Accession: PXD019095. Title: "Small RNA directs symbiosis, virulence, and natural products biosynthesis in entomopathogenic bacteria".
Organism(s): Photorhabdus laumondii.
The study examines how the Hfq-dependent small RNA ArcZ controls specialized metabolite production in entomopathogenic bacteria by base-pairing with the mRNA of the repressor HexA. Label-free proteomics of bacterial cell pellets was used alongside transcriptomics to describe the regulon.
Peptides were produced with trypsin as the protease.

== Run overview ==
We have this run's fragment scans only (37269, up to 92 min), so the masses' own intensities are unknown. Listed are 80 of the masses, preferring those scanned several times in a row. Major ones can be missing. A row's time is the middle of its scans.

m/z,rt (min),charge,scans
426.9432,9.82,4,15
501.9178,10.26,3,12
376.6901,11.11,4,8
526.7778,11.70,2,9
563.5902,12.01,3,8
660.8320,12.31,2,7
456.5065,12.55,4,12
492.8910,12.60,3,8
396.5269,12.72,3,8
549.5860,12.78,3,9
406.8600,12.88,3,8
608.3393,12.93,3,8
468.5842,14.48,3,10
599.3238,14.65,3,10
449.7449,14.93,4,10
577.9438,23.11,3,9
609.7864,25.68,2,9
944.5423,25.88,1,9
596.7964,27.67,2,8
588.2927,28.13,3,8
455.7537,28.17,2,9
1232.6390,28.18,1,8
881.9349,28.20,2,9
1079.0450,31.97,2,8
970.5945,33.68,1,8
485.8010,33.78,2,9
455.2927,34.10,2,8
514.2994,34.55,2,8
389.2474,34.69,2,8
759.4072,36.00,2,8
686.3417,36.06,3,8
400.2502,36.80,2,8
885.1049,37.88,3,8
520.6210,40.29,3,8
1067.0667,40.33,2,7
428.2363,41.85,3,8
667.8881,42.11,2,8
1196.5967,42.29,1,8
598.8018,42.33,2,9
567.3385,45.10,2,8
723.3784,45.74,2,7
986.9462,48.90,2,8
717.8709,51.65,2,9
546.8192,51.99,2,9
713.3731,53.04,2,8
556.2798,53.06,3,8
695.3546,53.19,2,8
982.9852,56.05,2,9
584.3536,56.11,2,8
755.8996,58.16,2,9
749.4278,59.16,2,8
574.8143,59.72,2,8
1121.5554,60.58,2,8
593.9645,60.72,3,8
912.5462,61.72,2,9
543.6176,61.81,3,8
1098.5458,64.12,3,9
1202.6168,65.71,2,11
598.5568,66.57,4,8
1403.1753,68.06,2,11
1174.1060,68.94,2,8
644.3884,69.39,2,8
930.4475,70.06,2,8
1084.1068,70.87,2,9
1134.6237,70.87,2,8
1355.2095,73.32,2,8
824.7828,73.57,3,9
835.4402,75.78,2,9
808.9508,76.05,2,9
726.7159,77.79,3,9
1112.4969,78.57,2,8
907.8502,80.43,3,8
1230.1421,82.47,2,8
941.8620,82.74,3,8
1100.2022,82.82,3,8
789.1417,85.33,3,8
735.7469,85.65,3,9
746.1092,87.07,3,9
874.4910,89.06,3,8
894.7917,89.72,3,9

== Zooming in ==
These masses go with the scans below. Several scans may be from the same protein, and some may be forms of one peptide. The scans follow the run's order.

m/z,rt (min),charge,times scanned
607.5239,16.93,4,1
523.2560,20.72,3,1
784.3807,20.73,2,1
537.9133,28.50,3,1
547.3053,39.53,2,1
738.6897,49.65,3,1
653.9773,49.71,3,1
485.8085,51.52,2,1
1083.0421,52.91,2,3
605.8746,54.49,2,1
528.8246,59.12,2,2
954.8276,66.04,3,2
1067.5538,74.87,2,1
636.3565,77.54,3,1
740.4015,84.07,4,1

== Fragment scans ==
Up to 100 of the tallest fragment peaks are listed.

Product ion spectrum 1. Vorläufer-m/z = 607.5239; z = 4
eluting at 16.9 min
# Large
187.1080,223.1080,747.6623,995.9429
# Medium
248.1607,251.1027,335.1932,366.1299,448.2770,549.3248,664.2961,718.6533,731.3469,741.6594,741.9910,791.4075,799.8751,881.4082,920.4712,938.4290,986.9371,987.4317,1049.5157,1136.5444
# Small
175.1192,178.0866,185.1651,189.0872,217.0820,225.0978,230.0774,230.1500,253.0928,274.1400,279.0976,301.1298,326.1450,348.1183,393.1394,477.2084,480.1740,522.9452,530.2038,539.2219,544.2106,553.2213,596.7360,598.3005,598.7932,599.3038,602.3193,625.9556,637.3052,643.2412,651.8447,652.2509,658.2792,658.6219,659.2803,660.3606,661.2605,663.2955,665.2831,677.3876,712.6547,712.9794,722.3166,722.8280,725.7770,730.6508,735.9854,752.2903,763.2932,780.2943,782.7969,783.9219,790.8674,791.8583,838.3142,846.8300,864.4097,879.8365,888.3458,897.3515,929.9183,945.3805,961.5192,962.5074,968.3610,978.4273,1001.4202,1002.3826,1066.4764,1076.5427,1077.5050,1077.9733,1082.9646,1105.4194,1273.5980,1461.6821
Candidate: no reliable match

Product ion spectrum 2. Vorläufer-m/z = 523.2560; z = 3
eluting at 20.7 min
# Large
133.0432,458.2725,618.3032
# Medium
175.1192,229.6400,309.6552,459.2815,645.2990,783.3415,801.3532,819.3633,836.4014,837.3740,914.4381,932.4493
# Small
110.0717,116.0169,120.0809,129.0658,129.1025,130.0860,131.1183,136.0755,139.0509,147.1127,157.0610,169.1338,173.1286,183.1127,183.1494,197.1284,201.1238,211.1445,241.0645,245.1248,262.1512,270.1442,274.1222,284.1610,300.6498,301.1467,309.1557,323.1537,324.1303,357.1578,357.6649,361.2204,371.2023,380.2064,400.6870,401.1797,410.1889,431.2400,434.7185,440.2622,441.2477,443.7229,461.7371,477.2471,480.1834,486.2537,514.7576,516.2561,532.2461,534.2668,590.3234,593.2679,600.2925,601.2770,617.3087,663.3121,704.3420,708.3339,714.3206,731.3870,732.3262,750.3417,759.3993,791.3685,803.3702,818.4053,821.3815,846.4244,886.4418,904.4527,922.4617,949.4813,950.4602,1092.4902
Candidate: EPLHGESSIC[Carbamidomethyl]PVSR
Conf.: 99%
Source protein: Photorhabdus luminescens subsp. laumondii TTO1 complete genome segment 9/17 (plu2512, Q7N442)
Annotated peaks: 458.27 [y4], 618.30 [y5], 133.04 [immonium C(cam)], 819.36 [b8-18], 459.28 [y4+i], 229.64 [y4^2], 645.30 [b6-18], 309.66 [y5^2], 932.45 [b9-18], 175.12 [y1], 837.37 [b8], 262.15 [y2], 361.22 [y3], 732.33 [b7-18], 183.15 [internal PL-28], 300.65 [y5-18^2], 173.13 [internal SI-28], 110.07 [immonium H], 950.46 [b9], 441.25 [y4-17], 169.13 [internal PV-28], 731.39 [y6], 516.26 [b5-18], 601.28 [y5-17], 440.26 [y4-18], 197.13 [internal PV], 245.12 [y2-17], 201.12 [internal SI], 357.16 [internal C[Carbamidomethyl]PV], 211.14 [internal PL], 477.25 [b4], 750.34 [b7], 410.19 [b8-18^2], 663.31 [b6], 922.46 [a9], 183.11 [internal SI-18], 323.15 [b6-18^2], 600.29 [y5-18], 301.15 [y5-18^2+i], 534.27 [b5], 284.16 [internal PVS], 324.13 [internal HGE], 274.12 [internal IC[Carbamidomethyl]]

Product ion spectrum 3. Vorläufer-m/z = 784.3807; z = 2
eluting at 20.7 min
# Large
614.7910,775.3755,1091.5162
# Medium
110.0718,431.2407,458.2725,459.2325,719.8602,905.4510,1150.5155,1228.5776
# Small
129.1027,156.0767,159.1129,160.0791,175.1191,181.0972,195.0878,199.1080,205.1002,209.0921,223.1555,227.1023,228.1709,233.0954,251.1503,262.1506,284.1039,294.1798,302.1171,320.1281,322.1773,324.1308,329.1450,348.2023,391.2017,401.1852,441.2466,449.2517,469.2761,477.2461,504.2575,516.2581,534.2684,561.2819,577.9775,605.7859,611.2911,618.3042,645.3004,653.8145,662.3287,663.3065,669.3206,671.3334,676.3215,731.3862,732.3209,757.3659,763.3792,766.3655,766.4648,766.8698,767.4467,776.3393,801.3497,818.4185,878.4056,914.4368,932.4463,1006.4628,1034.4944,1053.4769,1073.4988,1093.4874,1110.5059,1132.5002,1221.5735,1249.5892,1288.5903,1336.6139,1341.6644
Same neutral mass as scan 2, at another charge and at about the same time. Recurring here: that scan's b4, b5, b6, y1, y2, y4, y5 and y6.
Candidate: EPLHGESSIC[Carbamidomethyl]PVSR
Conf.: 99%
Source protein: Photorhabdus luminescens subsp. laumondii TTO1 complete genome segment 9/17 (plu2512, Q7N442)
Annotated peaks: 775.38 [prec-18^2], 1091.52 [y10], 614.79 [y11^2], 110.07 [immonium H], 905.45 [y8], 459.23 [b4-18], 458.27 [y4], 719.86 [y13^2], 1228.58 [y11], 618.30 [y5], 1034.49 [y9], 175.12 [y1], 645.30 [b6-18], 477.25 [b4], 818.42 [y7], 671.33 [y12^2], 516.26 [b5-18], 1341.66 [y12], 262.15 [y2], 223.16 [internal LH-28], 731.39 [y6], 199.11 [a2], 653.81 [b12^2], 251.15 [internal LH], 322.18 [b3-18], 605.79 [y11-18^2], 449.25 [a4], 662.33 [y12-18^2], 932.45 [b9-18], 195.09 [internal HG], 534.27 [b5], 663.31 [b6], 441.25 [y4-17], 227.10 [b2], 1288.59 [b12-18], 1073.50 [y10-18], 209.09 [b2-18], 324.13 [internal HGE], 348.20 [internal PLH]
Further peaks fit a co-eluting peptide: MTSVGSQDTTGPMTR (2+, m/z 784.85): 233.10 [b2], 320.13 [b3], 504.26 [y4], 561.28 [y5], 763.38 [y7], 878.41 [y8], 1006.46 [y9], 1093.49 [y10], 1150.52 [y11], 1249.59 [y12], 1336.61 [y13]

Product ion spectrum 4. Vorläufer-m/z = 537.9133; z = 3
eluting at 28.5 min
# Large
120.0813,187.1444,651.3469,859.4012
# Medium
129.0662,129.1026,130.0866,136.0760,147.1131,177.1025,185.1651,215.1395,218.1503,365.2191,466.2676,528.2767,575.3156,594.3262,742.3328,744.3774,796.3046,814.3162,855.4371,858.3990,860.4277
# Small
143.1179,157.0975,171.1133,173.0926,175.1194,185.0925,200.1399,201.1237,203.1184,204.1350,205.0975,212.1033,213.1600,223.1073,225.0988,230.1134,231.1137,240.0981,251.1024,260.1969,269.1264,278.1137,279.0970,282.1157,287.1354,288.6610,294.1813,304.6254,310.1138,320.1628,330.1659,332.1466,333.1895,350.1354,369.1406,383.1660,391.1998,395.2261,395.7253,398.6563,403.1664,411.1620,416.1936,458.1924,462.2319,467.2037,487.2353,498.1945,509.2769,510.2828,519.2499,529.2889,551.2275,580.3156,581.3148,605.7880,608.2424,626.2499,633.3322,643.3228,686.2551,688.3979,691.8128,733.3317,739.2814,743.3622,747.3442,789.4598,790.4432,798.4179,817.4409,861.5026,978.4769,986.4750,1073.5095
Candidate: GATGDHSMGFGGATFAK
Conf.: 99%
Source protein: TonB-dependent hemoglobin/transferrin/lactoferrin family receptor (GPY51_01930, A0A6L9JLR3)
Annotated peaks: 120.08 [immonium F], 651.35 [y7], 147.11 [y1], 129.07 [b2], 129.10 [y1-18], 742.33 [y15^2], 855.44 [y9], 218.15 [y2], 594.33 [y6], 466.27 [y4], 365.22 [y3], 814.32 [b9], 177.10 [internal GF-28], 130.09 [y1-17], 796.30 [b9-18], 1073.51 [y11], 986.48 [y10], 798.42 [y8], 691.81 [y14^2], 605.79 [y12^2], 398.66 [b9-18^2], 304.63 [b7-18^2], 287.14 [b4], 201.12 [y2-17], 269.13 [b4-18], 230.11 [b3], 205.10 [internal GF], 411.16 [internal TGDH], 225.10 [internal HS], 200.14 [y2-18], 288.66 [y6-18^2], 633.33 [y7-18], 608.24 [b7-18], 310.11 [internal GDH], 391.20 [y8-17^2], 173.09 [internal AT], 320.16 [internal ATF], 212.10 [b3-18], 739.28 [b8-18], 626.25 [b7]

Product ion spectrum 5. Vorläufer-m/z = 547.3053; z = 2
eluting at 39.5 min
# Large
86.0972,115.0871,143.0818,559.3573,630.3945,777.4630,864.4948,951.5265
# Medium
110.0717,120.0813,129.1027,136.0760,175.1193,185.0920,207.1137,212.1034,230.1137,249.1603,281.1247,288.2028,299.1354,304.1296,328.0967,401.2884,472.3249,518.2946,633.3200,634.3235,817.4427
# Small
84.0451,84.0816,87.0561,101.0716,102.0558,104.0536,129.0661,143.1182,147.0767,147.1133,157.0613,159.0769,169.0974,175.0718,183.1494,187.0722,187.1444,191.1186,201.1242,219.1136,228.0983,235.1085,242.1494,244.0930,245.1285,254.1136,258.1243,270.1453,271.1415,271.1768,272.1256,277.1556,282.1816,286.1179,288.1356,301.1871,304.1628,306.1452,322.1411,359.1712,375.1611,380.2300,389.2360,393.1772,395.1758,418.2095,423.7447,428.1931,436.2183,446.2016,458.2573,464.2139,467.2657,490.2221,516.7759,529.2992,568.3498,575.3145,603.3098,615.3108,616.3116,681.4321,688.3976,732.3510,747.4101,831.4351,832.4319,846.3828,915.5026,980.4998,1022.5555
Candidate: AASSFASAIIR
Conf.: 99%
Source protein: Photorhabdus luminescens subsp. laumondii TTO1 complete genome segment 9/17 (plu2512, Q7N442)
Annotated peaks: 86.10 [immonium L/I], 630.39 [y6], 143.08 [b2], 559.36 [y5], 777.46 [y7], 115.09 [a2], 951.53 [y9], 864.49 [y8], 120.08 [immonium F], 175.12 [y1], 304.13 [internal SSF-18], 230.11 [b3], 299.14 [b4-18], 472.32 [y4], 212.10 [b3-18], 207.11 [internal SF-28], 401.29 [y3], 288.20 [y2], 147.08 [internal SS-28], 219.11 [internal FA], 288.14 [internal SFA-18], 235.11 [internal SF], 175.07 [internal SS], 446.20 [b5-18], 159.08 [internal AS], 157.06 [internal SS-18], 322.14 [internal SSF], 467.27 [y9-18^2], 191.12 [internal FA-28], 393.18 [internal ASSF], 271.18 [y2-17], 380.23 [y7-18^2], 389.24 [y7^2], 423.74 [y8-18^2], 464.21 [b5], 1022.56 [y10], 306.15 [internal SFA], 436.22 [a5]

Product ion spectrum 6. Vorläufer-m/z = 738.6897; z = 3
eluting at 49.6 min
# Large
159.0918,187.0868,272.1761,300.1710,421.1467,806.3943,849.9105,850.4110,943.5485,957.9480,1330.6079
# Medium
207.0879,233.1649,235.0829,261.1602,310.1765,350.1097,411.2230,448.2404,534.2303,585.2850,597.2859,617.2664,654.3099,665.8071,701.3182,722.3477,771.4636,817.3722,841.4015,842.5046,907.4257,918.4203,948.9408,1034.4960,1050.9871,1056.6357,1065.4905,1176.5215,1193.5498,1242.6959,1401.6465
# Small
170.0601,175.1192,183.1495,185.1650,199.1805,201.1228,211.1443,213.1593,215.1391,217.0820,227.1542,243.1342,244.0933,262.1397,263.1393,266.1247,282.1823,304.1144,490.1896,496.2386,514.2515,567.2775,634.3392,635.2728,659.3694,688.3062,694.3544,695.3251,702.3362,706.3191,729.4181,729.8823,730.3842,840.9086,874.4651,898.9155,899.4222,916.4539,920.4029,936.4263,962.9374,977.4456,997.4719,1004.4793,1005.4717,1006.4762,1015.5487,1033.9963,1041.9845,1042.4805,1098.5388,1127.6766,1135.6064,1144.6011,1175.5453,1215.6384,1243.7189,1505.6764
Candidate: LWTDSPLAHQFTYGGETYK
Conf.: 99%
Source protein: TonB-dependent hemoglobin/transferrin/lactoferrin family receptor (GPY51_01930, A0A6L9JLR3)
Annotated peaks: 957.95 [y17^2], 272.18 [a2], 850.41 [y15^2+i], 300.17 [b2], 849.91 [y15^2], 806.39 [y14^2], 159.09 [immonium W], 1330.61 [y11], 1065.49 [y9], 1193.55 [y10], 907.43 [y16^2], 654.31 [y6], 918.42 [y8], 817.37 [y7], 310.18 [y2], 665.81 [y11^2], 411.22 [y3], 948.94 [y17-18^2], 1401.65 [y12], 1050.99 [y18^2], 1176.52 [y10-17], 841.40 [y15-17^2], 597.29 [y5], 217.08 [internal TD], 1042.48 [y18-17^2], 183.15 [internal PL-28], 211.14 [internal PL], 840.91 [y15-18^2], 304.11 [internal TDS], 282.18 [internal PLA], 266.12 [internal HQ], 899.42 [y16-17^2+i], 1041.98 [y18-18^2], 244.09 [internal GGE], 1175.55 [y10-18], 898.92 [y16-17^2], 490.19 [internal WTDS]

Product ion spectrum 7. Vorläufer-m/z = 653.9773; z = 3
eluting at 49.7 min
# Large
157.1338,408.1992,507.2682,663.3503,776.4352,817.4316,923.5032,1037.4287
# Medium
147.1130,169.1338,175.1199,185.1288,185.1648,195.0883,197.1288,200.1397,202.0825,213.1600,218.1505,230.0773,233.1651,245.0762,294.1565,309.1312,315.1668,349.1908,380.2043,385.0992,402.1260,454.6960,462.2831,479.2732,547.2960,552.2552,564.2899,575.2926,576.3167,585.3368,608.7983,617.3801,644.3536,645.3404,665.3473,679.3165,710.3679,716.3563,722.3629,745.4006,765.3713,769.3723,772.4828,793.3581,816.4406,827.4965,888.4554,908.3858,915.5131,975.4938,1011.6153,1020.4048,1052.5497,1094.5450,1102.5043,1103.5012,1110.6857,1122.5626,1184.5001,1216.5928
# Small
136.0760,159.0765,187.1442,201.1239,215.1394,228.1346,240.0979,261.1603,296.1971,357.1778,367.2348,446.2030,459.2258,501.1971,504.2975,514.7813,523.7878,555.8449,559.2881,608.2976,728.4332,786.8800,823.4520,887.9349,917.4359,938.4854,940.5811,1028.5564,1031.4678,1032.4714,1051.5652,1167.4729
Candidate: HGGGVVGDNDEFISNLMAK
Conf.: 99%
Source protein: TonB-dependent hemoglobin/transferrin/lactoferrin family receptor (GPY51_01930, A0A6L9JLR3)
Annotated peaks: 663.35 [y6], 507.27 [b6], 408.20 [b5], 776.44 [y7], 1037.43 [b11], 923.50 [y8], 908.39 [b10], 765.37 [a9], 679.32 [b8], 645.34 [y6-18], 315.17 [internal ISN], 349.19 [y3], 1184.50 [b12], 218.15 [y2], 380.20 [y7-17^2], 576.32 [y5], 195.09 [b2], 564.29 [b7], 147.11 [y1], 1052.55 [y9], 402.13 [internal GDND], 233.17 [internal FI-28], 479.27 [a6], 230.08 [internal DN], 202.08 [internal SN], 1020.40 [b11-17], 793.36 [b9], 454.70 [b10^2], 309.13 [b4], 200.14 [y2-18], 245.08 [internal DE], 608.30 [y18^3], 228.13 [internal NL], 446.20 [internal SNLM], 261.16 [internal FI], 201.12 [y2-17], 1167.47 [b12-17], 559.29 [y5-17]

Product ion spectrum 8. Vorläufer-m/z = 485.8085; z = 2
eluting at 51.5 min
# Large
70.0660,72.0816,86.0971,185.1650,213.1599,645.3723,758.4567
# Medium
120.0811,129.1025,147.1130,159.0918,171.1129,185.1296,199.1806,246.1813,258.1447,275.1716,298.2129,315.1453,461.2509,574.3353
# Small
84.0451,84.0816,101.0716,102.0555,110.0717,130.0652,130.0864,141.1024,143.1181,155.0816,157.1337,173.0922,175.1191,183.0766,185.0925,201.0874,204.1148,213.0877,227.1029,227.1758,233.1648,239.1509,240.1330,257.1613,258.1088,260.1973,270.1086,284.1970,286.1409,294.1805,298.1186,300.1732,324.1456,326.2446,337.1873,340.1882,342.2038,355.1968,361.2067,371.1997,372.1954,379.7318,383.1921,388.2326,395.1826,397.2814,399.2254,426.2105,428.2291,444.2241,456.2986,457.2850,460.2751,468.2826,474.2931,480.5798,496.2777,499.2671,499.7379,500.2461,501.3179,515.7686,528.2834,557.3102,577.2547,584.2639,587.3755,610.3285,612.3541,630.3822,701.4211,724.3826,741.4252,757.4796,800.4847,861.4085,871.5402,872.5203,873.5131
Candidate: VLIALWQK
Conf.: 99%
Source protein: Photorhabdus luminescens subsp. laumondii TTO1 complete genome segment 7/17 (plu1821, Q7N5V9)
Annotated peaks: 86.10 [immonium L/I], 185.17 [a2], 72.08 [immonium V], 213.16 [b2], 758.46 [y6], 645.37 [y5], 461.25 [y3], 147.11 [y1], 275.17 [y2], 574.34 [y4], 159.09 [immonium W], 315.15 [internal WQ], 258.14 [y2-17], 129.10 [y1-18], 185.13 [internal IA], 199.18 [internal LI-28], 298.21 [internal LIA], 871.54 [y7], 130.09 [y1-17], 84.08 [immonium K-17], 157.13 [internal IA-28], 257.16 [y2-18], 227.18 [internal LI], 326.24 [b3], 84.05 [immonium Q-17], 101.07 [immonium Q], 300.17 [internal LW], 499.27 [internal ALWQ], 428.23 [internal LWQ], 397.28 [b4], 379.73 [y6^2], 741.43 [y6-17], 557.31 [y4-17], 444.22 [y3-17]

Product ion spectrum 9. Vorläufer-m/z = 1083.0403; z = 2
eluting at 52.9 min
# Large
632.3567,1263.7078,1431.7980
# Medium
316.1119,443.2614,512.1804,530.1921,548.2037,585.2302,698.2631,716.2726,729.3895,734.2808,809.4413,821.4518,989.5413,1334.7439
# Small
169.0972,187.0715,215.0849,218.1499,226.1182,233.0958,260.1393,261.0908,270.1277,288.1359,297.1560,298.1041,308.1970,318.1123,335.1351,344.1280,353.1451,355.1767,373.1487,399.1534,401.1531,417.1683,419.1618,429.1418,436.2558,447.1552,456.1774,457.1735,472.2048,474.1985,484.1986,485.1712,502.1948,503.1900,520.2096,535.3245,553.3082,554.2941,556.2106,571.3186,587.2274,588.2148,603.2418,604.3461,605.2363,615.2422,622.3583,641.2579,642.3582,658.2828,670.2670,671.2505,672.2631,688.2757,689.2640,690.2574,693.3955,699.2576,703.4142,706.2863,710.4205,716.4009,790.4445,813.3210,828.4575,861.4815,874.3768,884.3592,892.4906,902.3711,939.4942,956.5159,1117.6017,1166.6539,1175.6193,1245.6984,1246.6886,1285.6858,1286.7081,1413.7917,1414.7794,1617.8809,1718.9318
Candidate: none found

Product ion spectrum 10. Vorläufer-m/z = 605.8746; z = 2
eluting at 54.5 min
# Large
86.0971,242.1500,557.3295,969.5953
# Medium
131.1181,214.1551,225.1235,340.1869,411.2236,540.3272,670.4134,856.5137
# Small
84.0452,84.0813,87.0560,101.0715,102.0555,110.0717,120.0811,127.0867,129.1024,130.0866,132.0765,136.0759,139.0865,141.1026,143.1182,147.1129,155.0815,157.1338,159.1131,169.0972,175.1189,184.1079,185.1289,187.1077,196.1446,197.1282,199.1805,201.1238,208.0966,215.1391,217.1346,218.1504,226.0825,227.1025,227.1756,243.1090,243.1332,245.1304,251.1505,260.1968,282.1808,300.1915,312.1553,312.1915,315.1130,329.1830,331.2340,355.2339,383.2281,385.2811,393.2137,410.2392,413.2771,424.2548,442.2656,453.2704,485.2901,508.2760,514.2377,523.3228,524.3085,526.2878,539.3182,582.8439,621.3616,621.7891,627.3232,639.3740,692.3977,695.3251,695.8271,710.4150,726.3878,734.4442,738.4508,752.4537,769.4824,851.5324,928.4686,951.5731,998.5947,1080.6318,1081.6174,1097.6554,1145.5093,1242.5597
Candidate: IQISVLPEIAK
Conf.: 99%
Source protein: Helix-turn-helix domain-containing protein (GPY51_24150, A0A6L9JXM1)
Annotated peaks: 86.10 [immonium L/I], 242.15 [b2], 969.60 [y9], 557.33 [y5], 856.51 [y8], 225.12 [b2-17], 670.41 [y6], 340.19 [internal LPE], 214.16 [a2], 540.33 [y10-18^2], 411.22 [internal PEIA], 769.48 [y7], 157.13 [internal IA-28], 227.10 [internal PE], 147.11 [y1], 282.18 [internal ISV-18], 331.23 [y3], 355.23 [b3], 300.19 [internal ISV], 185.13 [internal IA], 218.15 [y2], 1080.63 [y10-17], 129.10 [y1-18], 201.12 [y2-17], 524.31 [b5-17], 413.28 [internal ISVL], 453.27 [internal LPEI], 243.13 [internal EI], 84.08 [immonium K-17], 101.07 [immonium Q], 215.14 [internal EI-28], 1081.62 [y10-17+i], 539.32 [y5-18], 84.05 [immonium E-18], 130.09 [y1-17], 1097.66 [y10], 752.45 [y7-17], 424.25 [b4-18], 442.27 [b4], 523.32 [b5-18], 734.44 [b7-17], 187.11 [internal SV], 329.18 [internal QIS], 159.11 [internal SV-28], 169.10 [internal SV-18], 102.06 [immonium E]

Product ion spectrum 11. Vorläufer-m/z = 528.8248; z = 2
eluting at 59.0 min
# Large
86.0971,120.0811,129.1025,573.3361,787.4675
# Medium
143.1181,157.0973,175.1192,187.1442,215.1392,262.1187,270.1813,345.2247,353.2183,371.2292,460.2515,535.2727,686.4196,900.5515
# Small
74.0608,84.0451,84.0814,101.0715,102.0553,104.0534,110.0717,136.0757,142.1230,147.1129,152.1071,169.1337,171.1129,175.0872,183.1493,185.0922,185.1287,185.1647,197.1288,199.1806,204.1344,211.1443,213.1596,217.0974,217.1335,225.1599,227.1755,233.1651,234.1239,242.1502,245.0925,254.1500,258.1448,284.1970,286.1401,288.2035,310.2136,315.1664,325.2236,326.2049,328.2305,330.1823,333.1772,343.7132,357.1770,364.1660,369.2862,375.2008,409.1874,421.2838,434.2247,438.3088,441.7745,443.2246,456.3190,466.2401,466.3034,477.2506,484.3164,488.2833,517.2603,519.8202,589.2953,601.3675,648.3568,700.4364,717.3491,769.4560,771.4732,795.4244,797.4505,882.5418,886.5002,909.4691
Candidate: GVLTLIDGIR
Conf.: 99%
Source protein: TonB-dependent hemoglobin/transferrin/lactoferrin family receptor (GPY51_01930, A0A6L9JLR3)
Annotated peaks: 86.10 [immonium L/I], 129.10 [a2], 787.47 [y7], 573.34 [y5], 686.42 [y6], 345.22 [y3], 157.10 [b2], 215.14 [internal LT], 900.55 [y8], 460.25 [y4], 187.14 [internal LT-28], 270.18 [b3], 353.22 [b4-18], 175.12 [y1], 371.23 [b4], 199.18 [internal LI-28], 197.13 [internal LT-18], 441.77 [y8-18^2], 519.82 [prec-18^2], 466.30 [b5-18], 227.18 [internal LI], 288.20 [y2], 74.06 [immonium T], 343.71 [y6^2], 443.22 [y4-17], 185.16 [internal VL-28], 456.32 [a5], 484.32 [b5], 213.16 [internal VL]
Further peaks fit a co-eluting peptide: GIDAVLAELR (2+, m/z 528.81): 171.11 [b2], 286.14 [b3], 357.18 [b4], 488.28 [y4], 601.37 [y5], 700.44 [y6], 771.47 [y7], 886.50 [y8]

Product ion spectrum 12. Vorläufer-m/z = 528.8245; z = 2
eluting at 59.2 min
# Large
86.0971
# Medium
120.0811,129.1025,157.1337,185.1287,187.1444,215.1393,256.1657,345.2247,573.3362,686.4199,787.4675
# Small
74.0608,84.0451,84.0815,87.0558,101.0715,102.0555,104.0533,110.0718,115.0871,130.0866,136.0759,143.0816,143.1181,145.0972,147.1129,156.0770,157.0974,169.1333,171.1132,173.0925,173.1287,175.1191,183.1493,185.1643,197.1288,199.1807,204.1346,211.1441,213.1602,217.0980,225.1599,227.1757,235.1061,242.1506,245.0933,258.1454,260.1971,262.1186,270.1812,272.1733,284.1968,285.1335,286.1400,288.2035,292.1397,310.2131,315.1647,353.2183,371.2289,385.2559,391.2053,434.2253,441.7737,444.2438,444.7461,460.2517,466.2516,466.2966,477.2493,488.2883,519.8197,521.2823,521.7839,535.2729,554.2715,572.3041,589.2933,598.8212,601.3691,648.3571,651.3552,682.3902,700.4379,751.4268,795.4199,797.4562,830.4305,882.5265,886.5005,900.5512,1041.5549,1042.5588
Same precursor as scan 11 and at about the same time. The peaks in common include scan 11's y1, y2, y3, y4, y5, y6, y7 and y8.
Candidate: GVLTLIDGIR
Conf.: 99%
Source protein: TonB-dependent hemoglobin/transferrin/lactoferrin family receptor (GPY51_01930, A0A6L9JLR3)
Annotated peaks: 86.10 [immonium L/I], 129.10 [a2], 787.47 [y7], 573.34 [y5], 686.42 [y6], 187.14 [internal LT-28], 345.22 [y3], 215.14 [internal LT], 157.10 [b2], 143.12 [internal GI-28], 175.12 [y1], 460.25 [y4], 900.55 [y8], 270.18 [b3], 171.11 [internal GI], 199.18 [internal LI-28], 286.14 [internal IDG], 353.22 [b4-18], 197.13 [internal LT-18], 185.16 [internal VL-28], 227.18 [internal LI], 371.23 [b4], 74.06 [immonium T], 288.20 [y2], 519.82 [prec-18^2], 441.77 [y8-18^2], 882.53 [b9], 213.16 [internal VL]

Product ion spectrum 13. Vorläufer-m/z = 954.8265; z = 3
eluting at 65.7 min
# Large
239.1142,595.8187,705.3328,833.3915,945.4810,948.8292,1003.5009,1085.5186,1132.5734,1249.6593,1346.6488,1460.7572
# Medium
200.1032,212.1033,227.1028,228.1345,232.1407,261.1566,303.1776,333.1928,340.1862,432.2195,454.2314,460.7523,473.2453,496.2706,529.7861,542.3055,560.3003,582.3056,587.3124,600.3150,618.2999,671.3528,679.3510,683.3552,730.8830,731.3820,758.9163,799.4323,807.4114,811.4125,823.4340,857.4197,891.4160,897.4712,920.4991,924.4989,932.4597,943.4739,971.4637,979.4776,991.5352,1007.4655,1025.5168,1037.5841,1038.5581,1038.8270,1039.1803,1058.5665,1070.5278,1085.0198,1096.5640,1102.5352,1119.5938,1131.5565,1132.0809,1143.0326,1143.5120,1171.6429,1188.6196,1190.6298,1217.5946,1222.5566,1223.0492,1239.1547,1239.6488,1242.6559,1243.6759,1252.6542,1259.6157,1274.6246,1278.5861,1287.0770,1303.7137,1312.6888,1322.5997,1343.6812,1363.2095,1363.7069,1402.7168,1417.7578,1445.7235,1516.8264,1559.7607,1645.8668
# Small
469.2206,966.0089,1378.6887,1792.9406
Candidate: HAGLTQAQLAQALNVSQQAVQSWEAGR
Conf.: 99%
Source protein: Helix-turn-helix domain-containing protein (GPY51_24150, A0A6L9JXM1)
Annotated peaks: 1346.65 [y12], 833.39 [y7], 1003.50 [y9], 595.82 [b12^2], 948.83 [prec-18^3], 705.33 [y6], 932.46 [y8], 1363.71 [y26^2+i], 807.41 [b8], 758.92 [b15^2], 1131.56 [y10], 920.50 [b9], 991.54 [b10], 1190.63 [b12], 303.18 [y3], 1119.59 [b11], 1303.71 [b13], 1559.76 [y14], 432.22 [y4], 232.14 [y2], 1259.62 [y11], 618.30 [y5], 1363.21 [y26^2], 496.27 [b10^2], 1516.83 [b15], 460.75 [b9^2], 1417.76 [b14], 1445.72 [y13], 679.35 [b7], 560.30 [b11^2], 966.01 [b19^2]

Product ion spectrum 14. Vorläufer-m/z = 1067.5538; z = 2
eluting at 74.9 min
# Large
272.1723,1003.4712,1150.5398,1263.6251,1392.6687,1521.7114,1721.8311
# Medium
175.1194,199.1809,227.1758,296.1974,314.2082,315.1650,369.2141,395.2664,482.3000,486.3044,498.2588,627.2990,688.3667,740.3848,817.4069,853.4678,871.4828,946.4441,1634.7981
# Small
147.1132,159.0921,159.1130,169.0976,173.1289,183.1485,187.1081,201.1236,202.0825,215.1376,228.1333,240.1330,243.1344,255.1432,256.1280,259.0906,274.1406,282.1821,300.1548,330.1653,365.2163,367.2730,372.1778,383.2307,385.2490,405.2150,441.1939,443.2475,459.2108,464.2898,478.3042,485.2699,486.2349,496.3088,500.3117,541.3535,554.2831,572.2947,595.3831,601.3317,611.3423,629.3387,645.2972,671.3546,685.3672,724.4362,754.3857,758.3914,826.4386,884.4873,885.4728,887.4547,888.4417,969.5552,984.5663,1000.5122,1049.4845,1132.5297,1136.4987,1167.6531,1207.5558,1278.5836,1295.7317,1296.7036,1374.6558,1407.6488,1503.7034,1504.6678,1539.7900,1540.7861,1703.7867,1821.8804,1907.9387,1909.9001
Candidate: LLSVSLEELFGEESDTIPR
Conf.: 99%
Source protein: Helix-turn-helix domain-containing protein (GPY51_24150, A0A6L9JXM1)
Annotated peaks: 1003.47 [y9], 1150.54 [y10], 272.17 [y2], 1521.71 [y13], 1263.63 [y11], 1721.83 [y15], 1392.67 [y12], 296.20 [b3-18], 227.18 [b2], 199.18 [a2], 486.30 [y4], 817.41 [y7], 314.21 [b3], 1634.80 [y14], 688.37 [y6], 946.44 [y8], 175.12 [y1], 395.27 [b4-18], 482.30 [b5-18], 853.47 [b8-18], 871.48 [b8], 201.12 [internal LS], 459.21 [internal SLEE], 601.33 [y5], 372.18 [internal LEE], 500.31 [b5], 1503.70 [y13-18], 1907.94 [y17], 243.13 [internal LE], 274.14 [internal SVS], 169.10 [internal SV-18], 1374.66 [y12-18], 187.11 [internal SV], 330.17 [internal SLE], 984.57 [b9], 595.38 [b6-18], 159.11 [internal SV-28], 256.13 [internal SVS-18], 173.13 [internal LS-28], 259.09 [internal EE], 215.14 [internal TI], 1132.53 [y10-18], 255.14 [y2-17]

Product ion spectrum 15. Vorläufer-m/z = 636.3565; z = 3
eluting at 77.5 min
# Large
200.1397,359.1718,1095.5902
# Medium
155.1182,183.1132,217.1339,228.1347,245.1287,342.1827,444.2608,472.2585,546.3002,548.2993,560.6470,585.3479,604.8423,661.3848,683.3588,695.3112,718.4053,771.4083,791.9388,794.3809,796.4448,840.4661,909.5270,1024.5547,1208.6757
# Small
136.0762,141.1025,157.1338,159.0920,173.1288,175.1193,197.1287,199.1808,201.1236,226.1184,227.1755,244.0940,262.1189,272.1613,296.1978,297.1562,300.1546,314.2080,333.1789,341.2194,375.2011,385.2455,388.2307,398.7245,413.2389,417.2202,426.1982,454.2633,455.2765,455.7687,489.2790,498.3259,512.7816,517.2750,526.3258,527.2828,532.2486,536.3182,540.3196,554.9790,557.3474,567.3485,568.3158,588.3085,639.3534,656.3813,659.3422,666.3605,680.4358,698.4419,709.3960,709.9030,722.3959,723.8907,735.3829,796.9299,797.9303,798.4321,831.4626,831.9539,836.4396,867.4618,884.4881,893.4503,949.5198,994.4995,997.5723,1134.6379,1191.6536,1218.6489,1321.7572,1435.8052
Candidate: NIPFNILADILHGTGGVR
Conf.: 99%
Source protein: Photorhabdus luminescens subsp. laumondii TTO1 complete genome segment 7/17 (plu1821, Q7N5V9)
Annotated peaks: 200.14 [a2], 359.17 [internal PFN], 1095.59 [y11], 217.13 [internal PF-28], 683.36 [y7], 546.30 [y6], 1208.68 [y12], 604.84 [y12^2], 840.47 [y16^2], 472.26 [b4], 228.13 [b2], 718.41 [y14^2], 796.44 [y8], 1024.55 [y10], 245.13 [internal PF], 560.65 [y16^3], 444.26 [a4], 791.94 [y15^2], 342.18 [y7^2], 909.53 [y9], 548.30 [y11^2], 585.35 [internal PFNIL], 661.38 [y13^2], 262.12 [internal FN], 175.12 [y1], 1435.81 [y14], 1321.76 [y13], 388.23 [y4], 512.78 [y10^2], 489.28 [y5], 341.22 [internal NIL], 300.15 [internal LAD], 831.95 [y16-17^2], 375.20 [internal FNI], 656.38 [internal PFNILA], 413.24 [internal ILAD], 709.90 [y14-18^2+i], 398.72 [y8^2], 227.18 [internal IL], 199.18 [internal IL-28], 333.18 [y7-18^2], 1191.65 [y12-17], 831.46 [y16-18^2], 709.40 [y14-18^2]

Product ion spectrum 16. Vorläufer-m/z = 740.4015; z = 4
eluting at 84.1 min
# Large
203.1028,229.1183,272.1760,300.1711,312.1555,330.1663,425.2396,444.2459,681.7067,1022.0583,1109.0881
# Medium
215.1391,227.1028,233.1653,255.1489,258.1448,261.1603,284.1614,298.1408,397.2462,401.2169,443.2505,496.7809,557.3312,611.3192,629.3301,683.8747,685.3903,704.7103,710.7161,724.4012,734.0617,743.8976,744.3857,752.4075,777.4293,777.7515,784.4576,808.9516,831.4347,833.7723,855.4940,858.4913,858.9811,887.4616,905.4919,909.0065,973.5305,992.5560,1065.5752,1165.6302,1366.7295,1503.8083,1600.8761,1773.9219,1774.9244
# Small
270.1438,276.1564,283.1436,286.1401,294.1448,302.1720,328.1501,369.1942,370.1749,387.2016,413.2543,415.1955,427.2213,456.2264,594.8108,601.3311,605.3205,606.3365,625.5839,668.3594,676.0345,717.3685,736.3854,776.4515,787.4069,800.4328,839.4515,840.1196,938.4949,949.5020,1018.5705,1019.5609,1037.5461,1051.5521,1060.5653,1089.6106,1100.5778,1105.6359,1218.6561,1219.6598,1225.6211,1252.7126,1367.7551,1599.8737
Candidate: DLTLWLSSPETVIHNFIHAVQIPAEK
Conf.: 99%
Source protein: Photorhabdus luminescens subsp. laumondii TTO1 complete genome segment 9/17 (plu2512, Q7N442)
Annotated peaks: 312.16 [b3-18], 444.25 [y4], 330.17 [b3], 272.18 [internal LW-28], 1109.09 [y20^2], 681.71 [y18^3], 229.12 [b2], 300.17 [internal LW], 1022.06 [y18^2], 425.24 [b4-18], 752.41 [y13^2], 855.49 [y8], 710.72 [y19^3], 808.95 [y14^2], 909.01 [y16^2], 992.56 [y9], 1065.58 [y19^2], 1165.63 [y21^2], 784.46 [y7], 685.39 [y6], 777.75 [y21^3+i], 443.25 [b4], 777.43 [y21^3], 215.14 [internal LT], 401.22 [internal TLW], 858.98 [y15^2+i], 496.78 [y9^2], 629.33 [b5], 233.17 [internal FI-28], 557.33 [y5], 858.49 [y15^2], 1503.81 [y13], 298.14 [internal PAE], 227.10 [internal PE], 611.32 [b5-18], 261.16 [internal FI], 973.53 [y17^2], 1600.88 [y14-17+i], 743.90 [y13-17^2], 683.87 [y12^2], 724.40 [b6-18], 258.14 [y2-18], 1100.58 [y20-17^2], 1105.64 [y10], 606.34 [y16^3], 800.43 [y14-17^2], 387.20 [internal WLS], 1599.87 [y14-17], 328.15 [internal PET], 601.33 [a5], 302.17 [a3], 276.16 [y2], 1225.62 [b11-18], 668.36 [y6-17], 839.45 [y22^3], 427.22 [y4-17], 1252.71 [y11], 369.19 [internal WLS-18], 413.25 [internal LWL]

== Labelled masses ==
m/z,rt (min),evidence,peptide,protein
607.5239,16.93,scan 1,not assigned,-
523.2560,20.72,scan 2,EPLHGESSIC[Carbamidomethyl]PVSR,Photorhabdus luminescens subsp. laumondii TTO1 complete genome segment 9/17 (Q7N442)
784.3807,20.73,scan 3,EPLHGESSIC[Carbamidomethyl]PVSR,Photorhabdus luminescens subsp. laumondii TTO1 complete genome segment 9/17 (Q7N442)
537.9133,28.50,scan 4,GATGDHSMGFGGATFAK,TonB-dependent hemoglobin/transferrin/lactoferrin family receptor (A0A6L9JLR3)
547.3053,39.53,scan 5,AASSFASAIIR,Photorhabdus luminescens subsp. laumondii TTO1 complete genome segment 9/17 (Q7N442)
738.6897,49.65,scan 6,LWTDSPLAHQFTYGGETYK,TonB-dependent hemoglobin/transferrin/lactoferrin family receptor (A0A6L9JLR3)
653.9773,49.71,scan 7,HGGGVVGDNDEFISNLMAK,TonB-dependent hemoglobin/transferrin/lactoferrin family receptor (A0A6L9JLR3)
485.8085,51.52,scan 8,VLIALWQK,Photorhabdus luminescens subsp. laumondii TTO1 complete genome segment 7/17 (Q7N5V9)
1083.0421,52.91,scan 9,not assigned,-
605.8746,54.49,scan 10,IQISVLPEIAK,Helix-turn-helix domain-containing protein (A0A6L9JXM1)
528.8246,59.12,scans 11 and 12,GVLTLIDGIR,TonB-dependent hemoglobin/transferrin/lactoferrin family receptor (A0A6L9JLR3)
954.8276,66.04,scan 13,HAGLTQAQLAQALNVSQQAVQSWEAGR,Helix-turn-helix domain-containing protein (A0A6L9JXM1)
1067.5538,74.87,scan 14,LLSVSLEELFGEESDTIPR,Helix-turn-helix domain-containing protein (A0A6L9JXM1)
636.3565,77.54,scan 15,NIPFNILADILHGTGGVR,Photorhabdus luminescens subsp. laumondii TTO1 complete genome segment 7/17 (Q7N5V9)
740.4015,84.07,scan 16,DLTLWLSSPETVIHNFIHAVQIPAEK,Photorhabdus luminescens subsp. laumondii TTO1 complete genome segment 9/17 (Q7N442)

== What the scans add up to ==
- Scans 2, 3, 5 and 16: 3 peptides of Photorhabdus luminescens subsp. laumondii TTO1 complete genome segment 9/17 (plu2512, Q7N442). These scans cover residues 184-234 of its 321 residues.
- Scans 4, 6, 7, 11 and 12: 4 peptides of TonB-dependent hemoglobin/transferrin/lactoferrin family receptor (GPY51_01930, A0A6L9JLR3). These scans cover residues 110-119, 185-201, 221-239 and 344-362 of its 673 residues.
- Scans 8 and 15: 2 peptides of Photorhabdus luminescens subsp. laumondii TTO1 complete genome segment 7/17 (plu1821, Q7N5V9). These scans cover residues 161-168 and 213-230 of its 282 residues.
- Scans 10, 13 and 14: 3 peptides of Helix-turn-helix domain-containing protein (GPY51_24150, A0A6L9JXM1). These scans cover residues 26-52 and 55-84 of its 123 residues.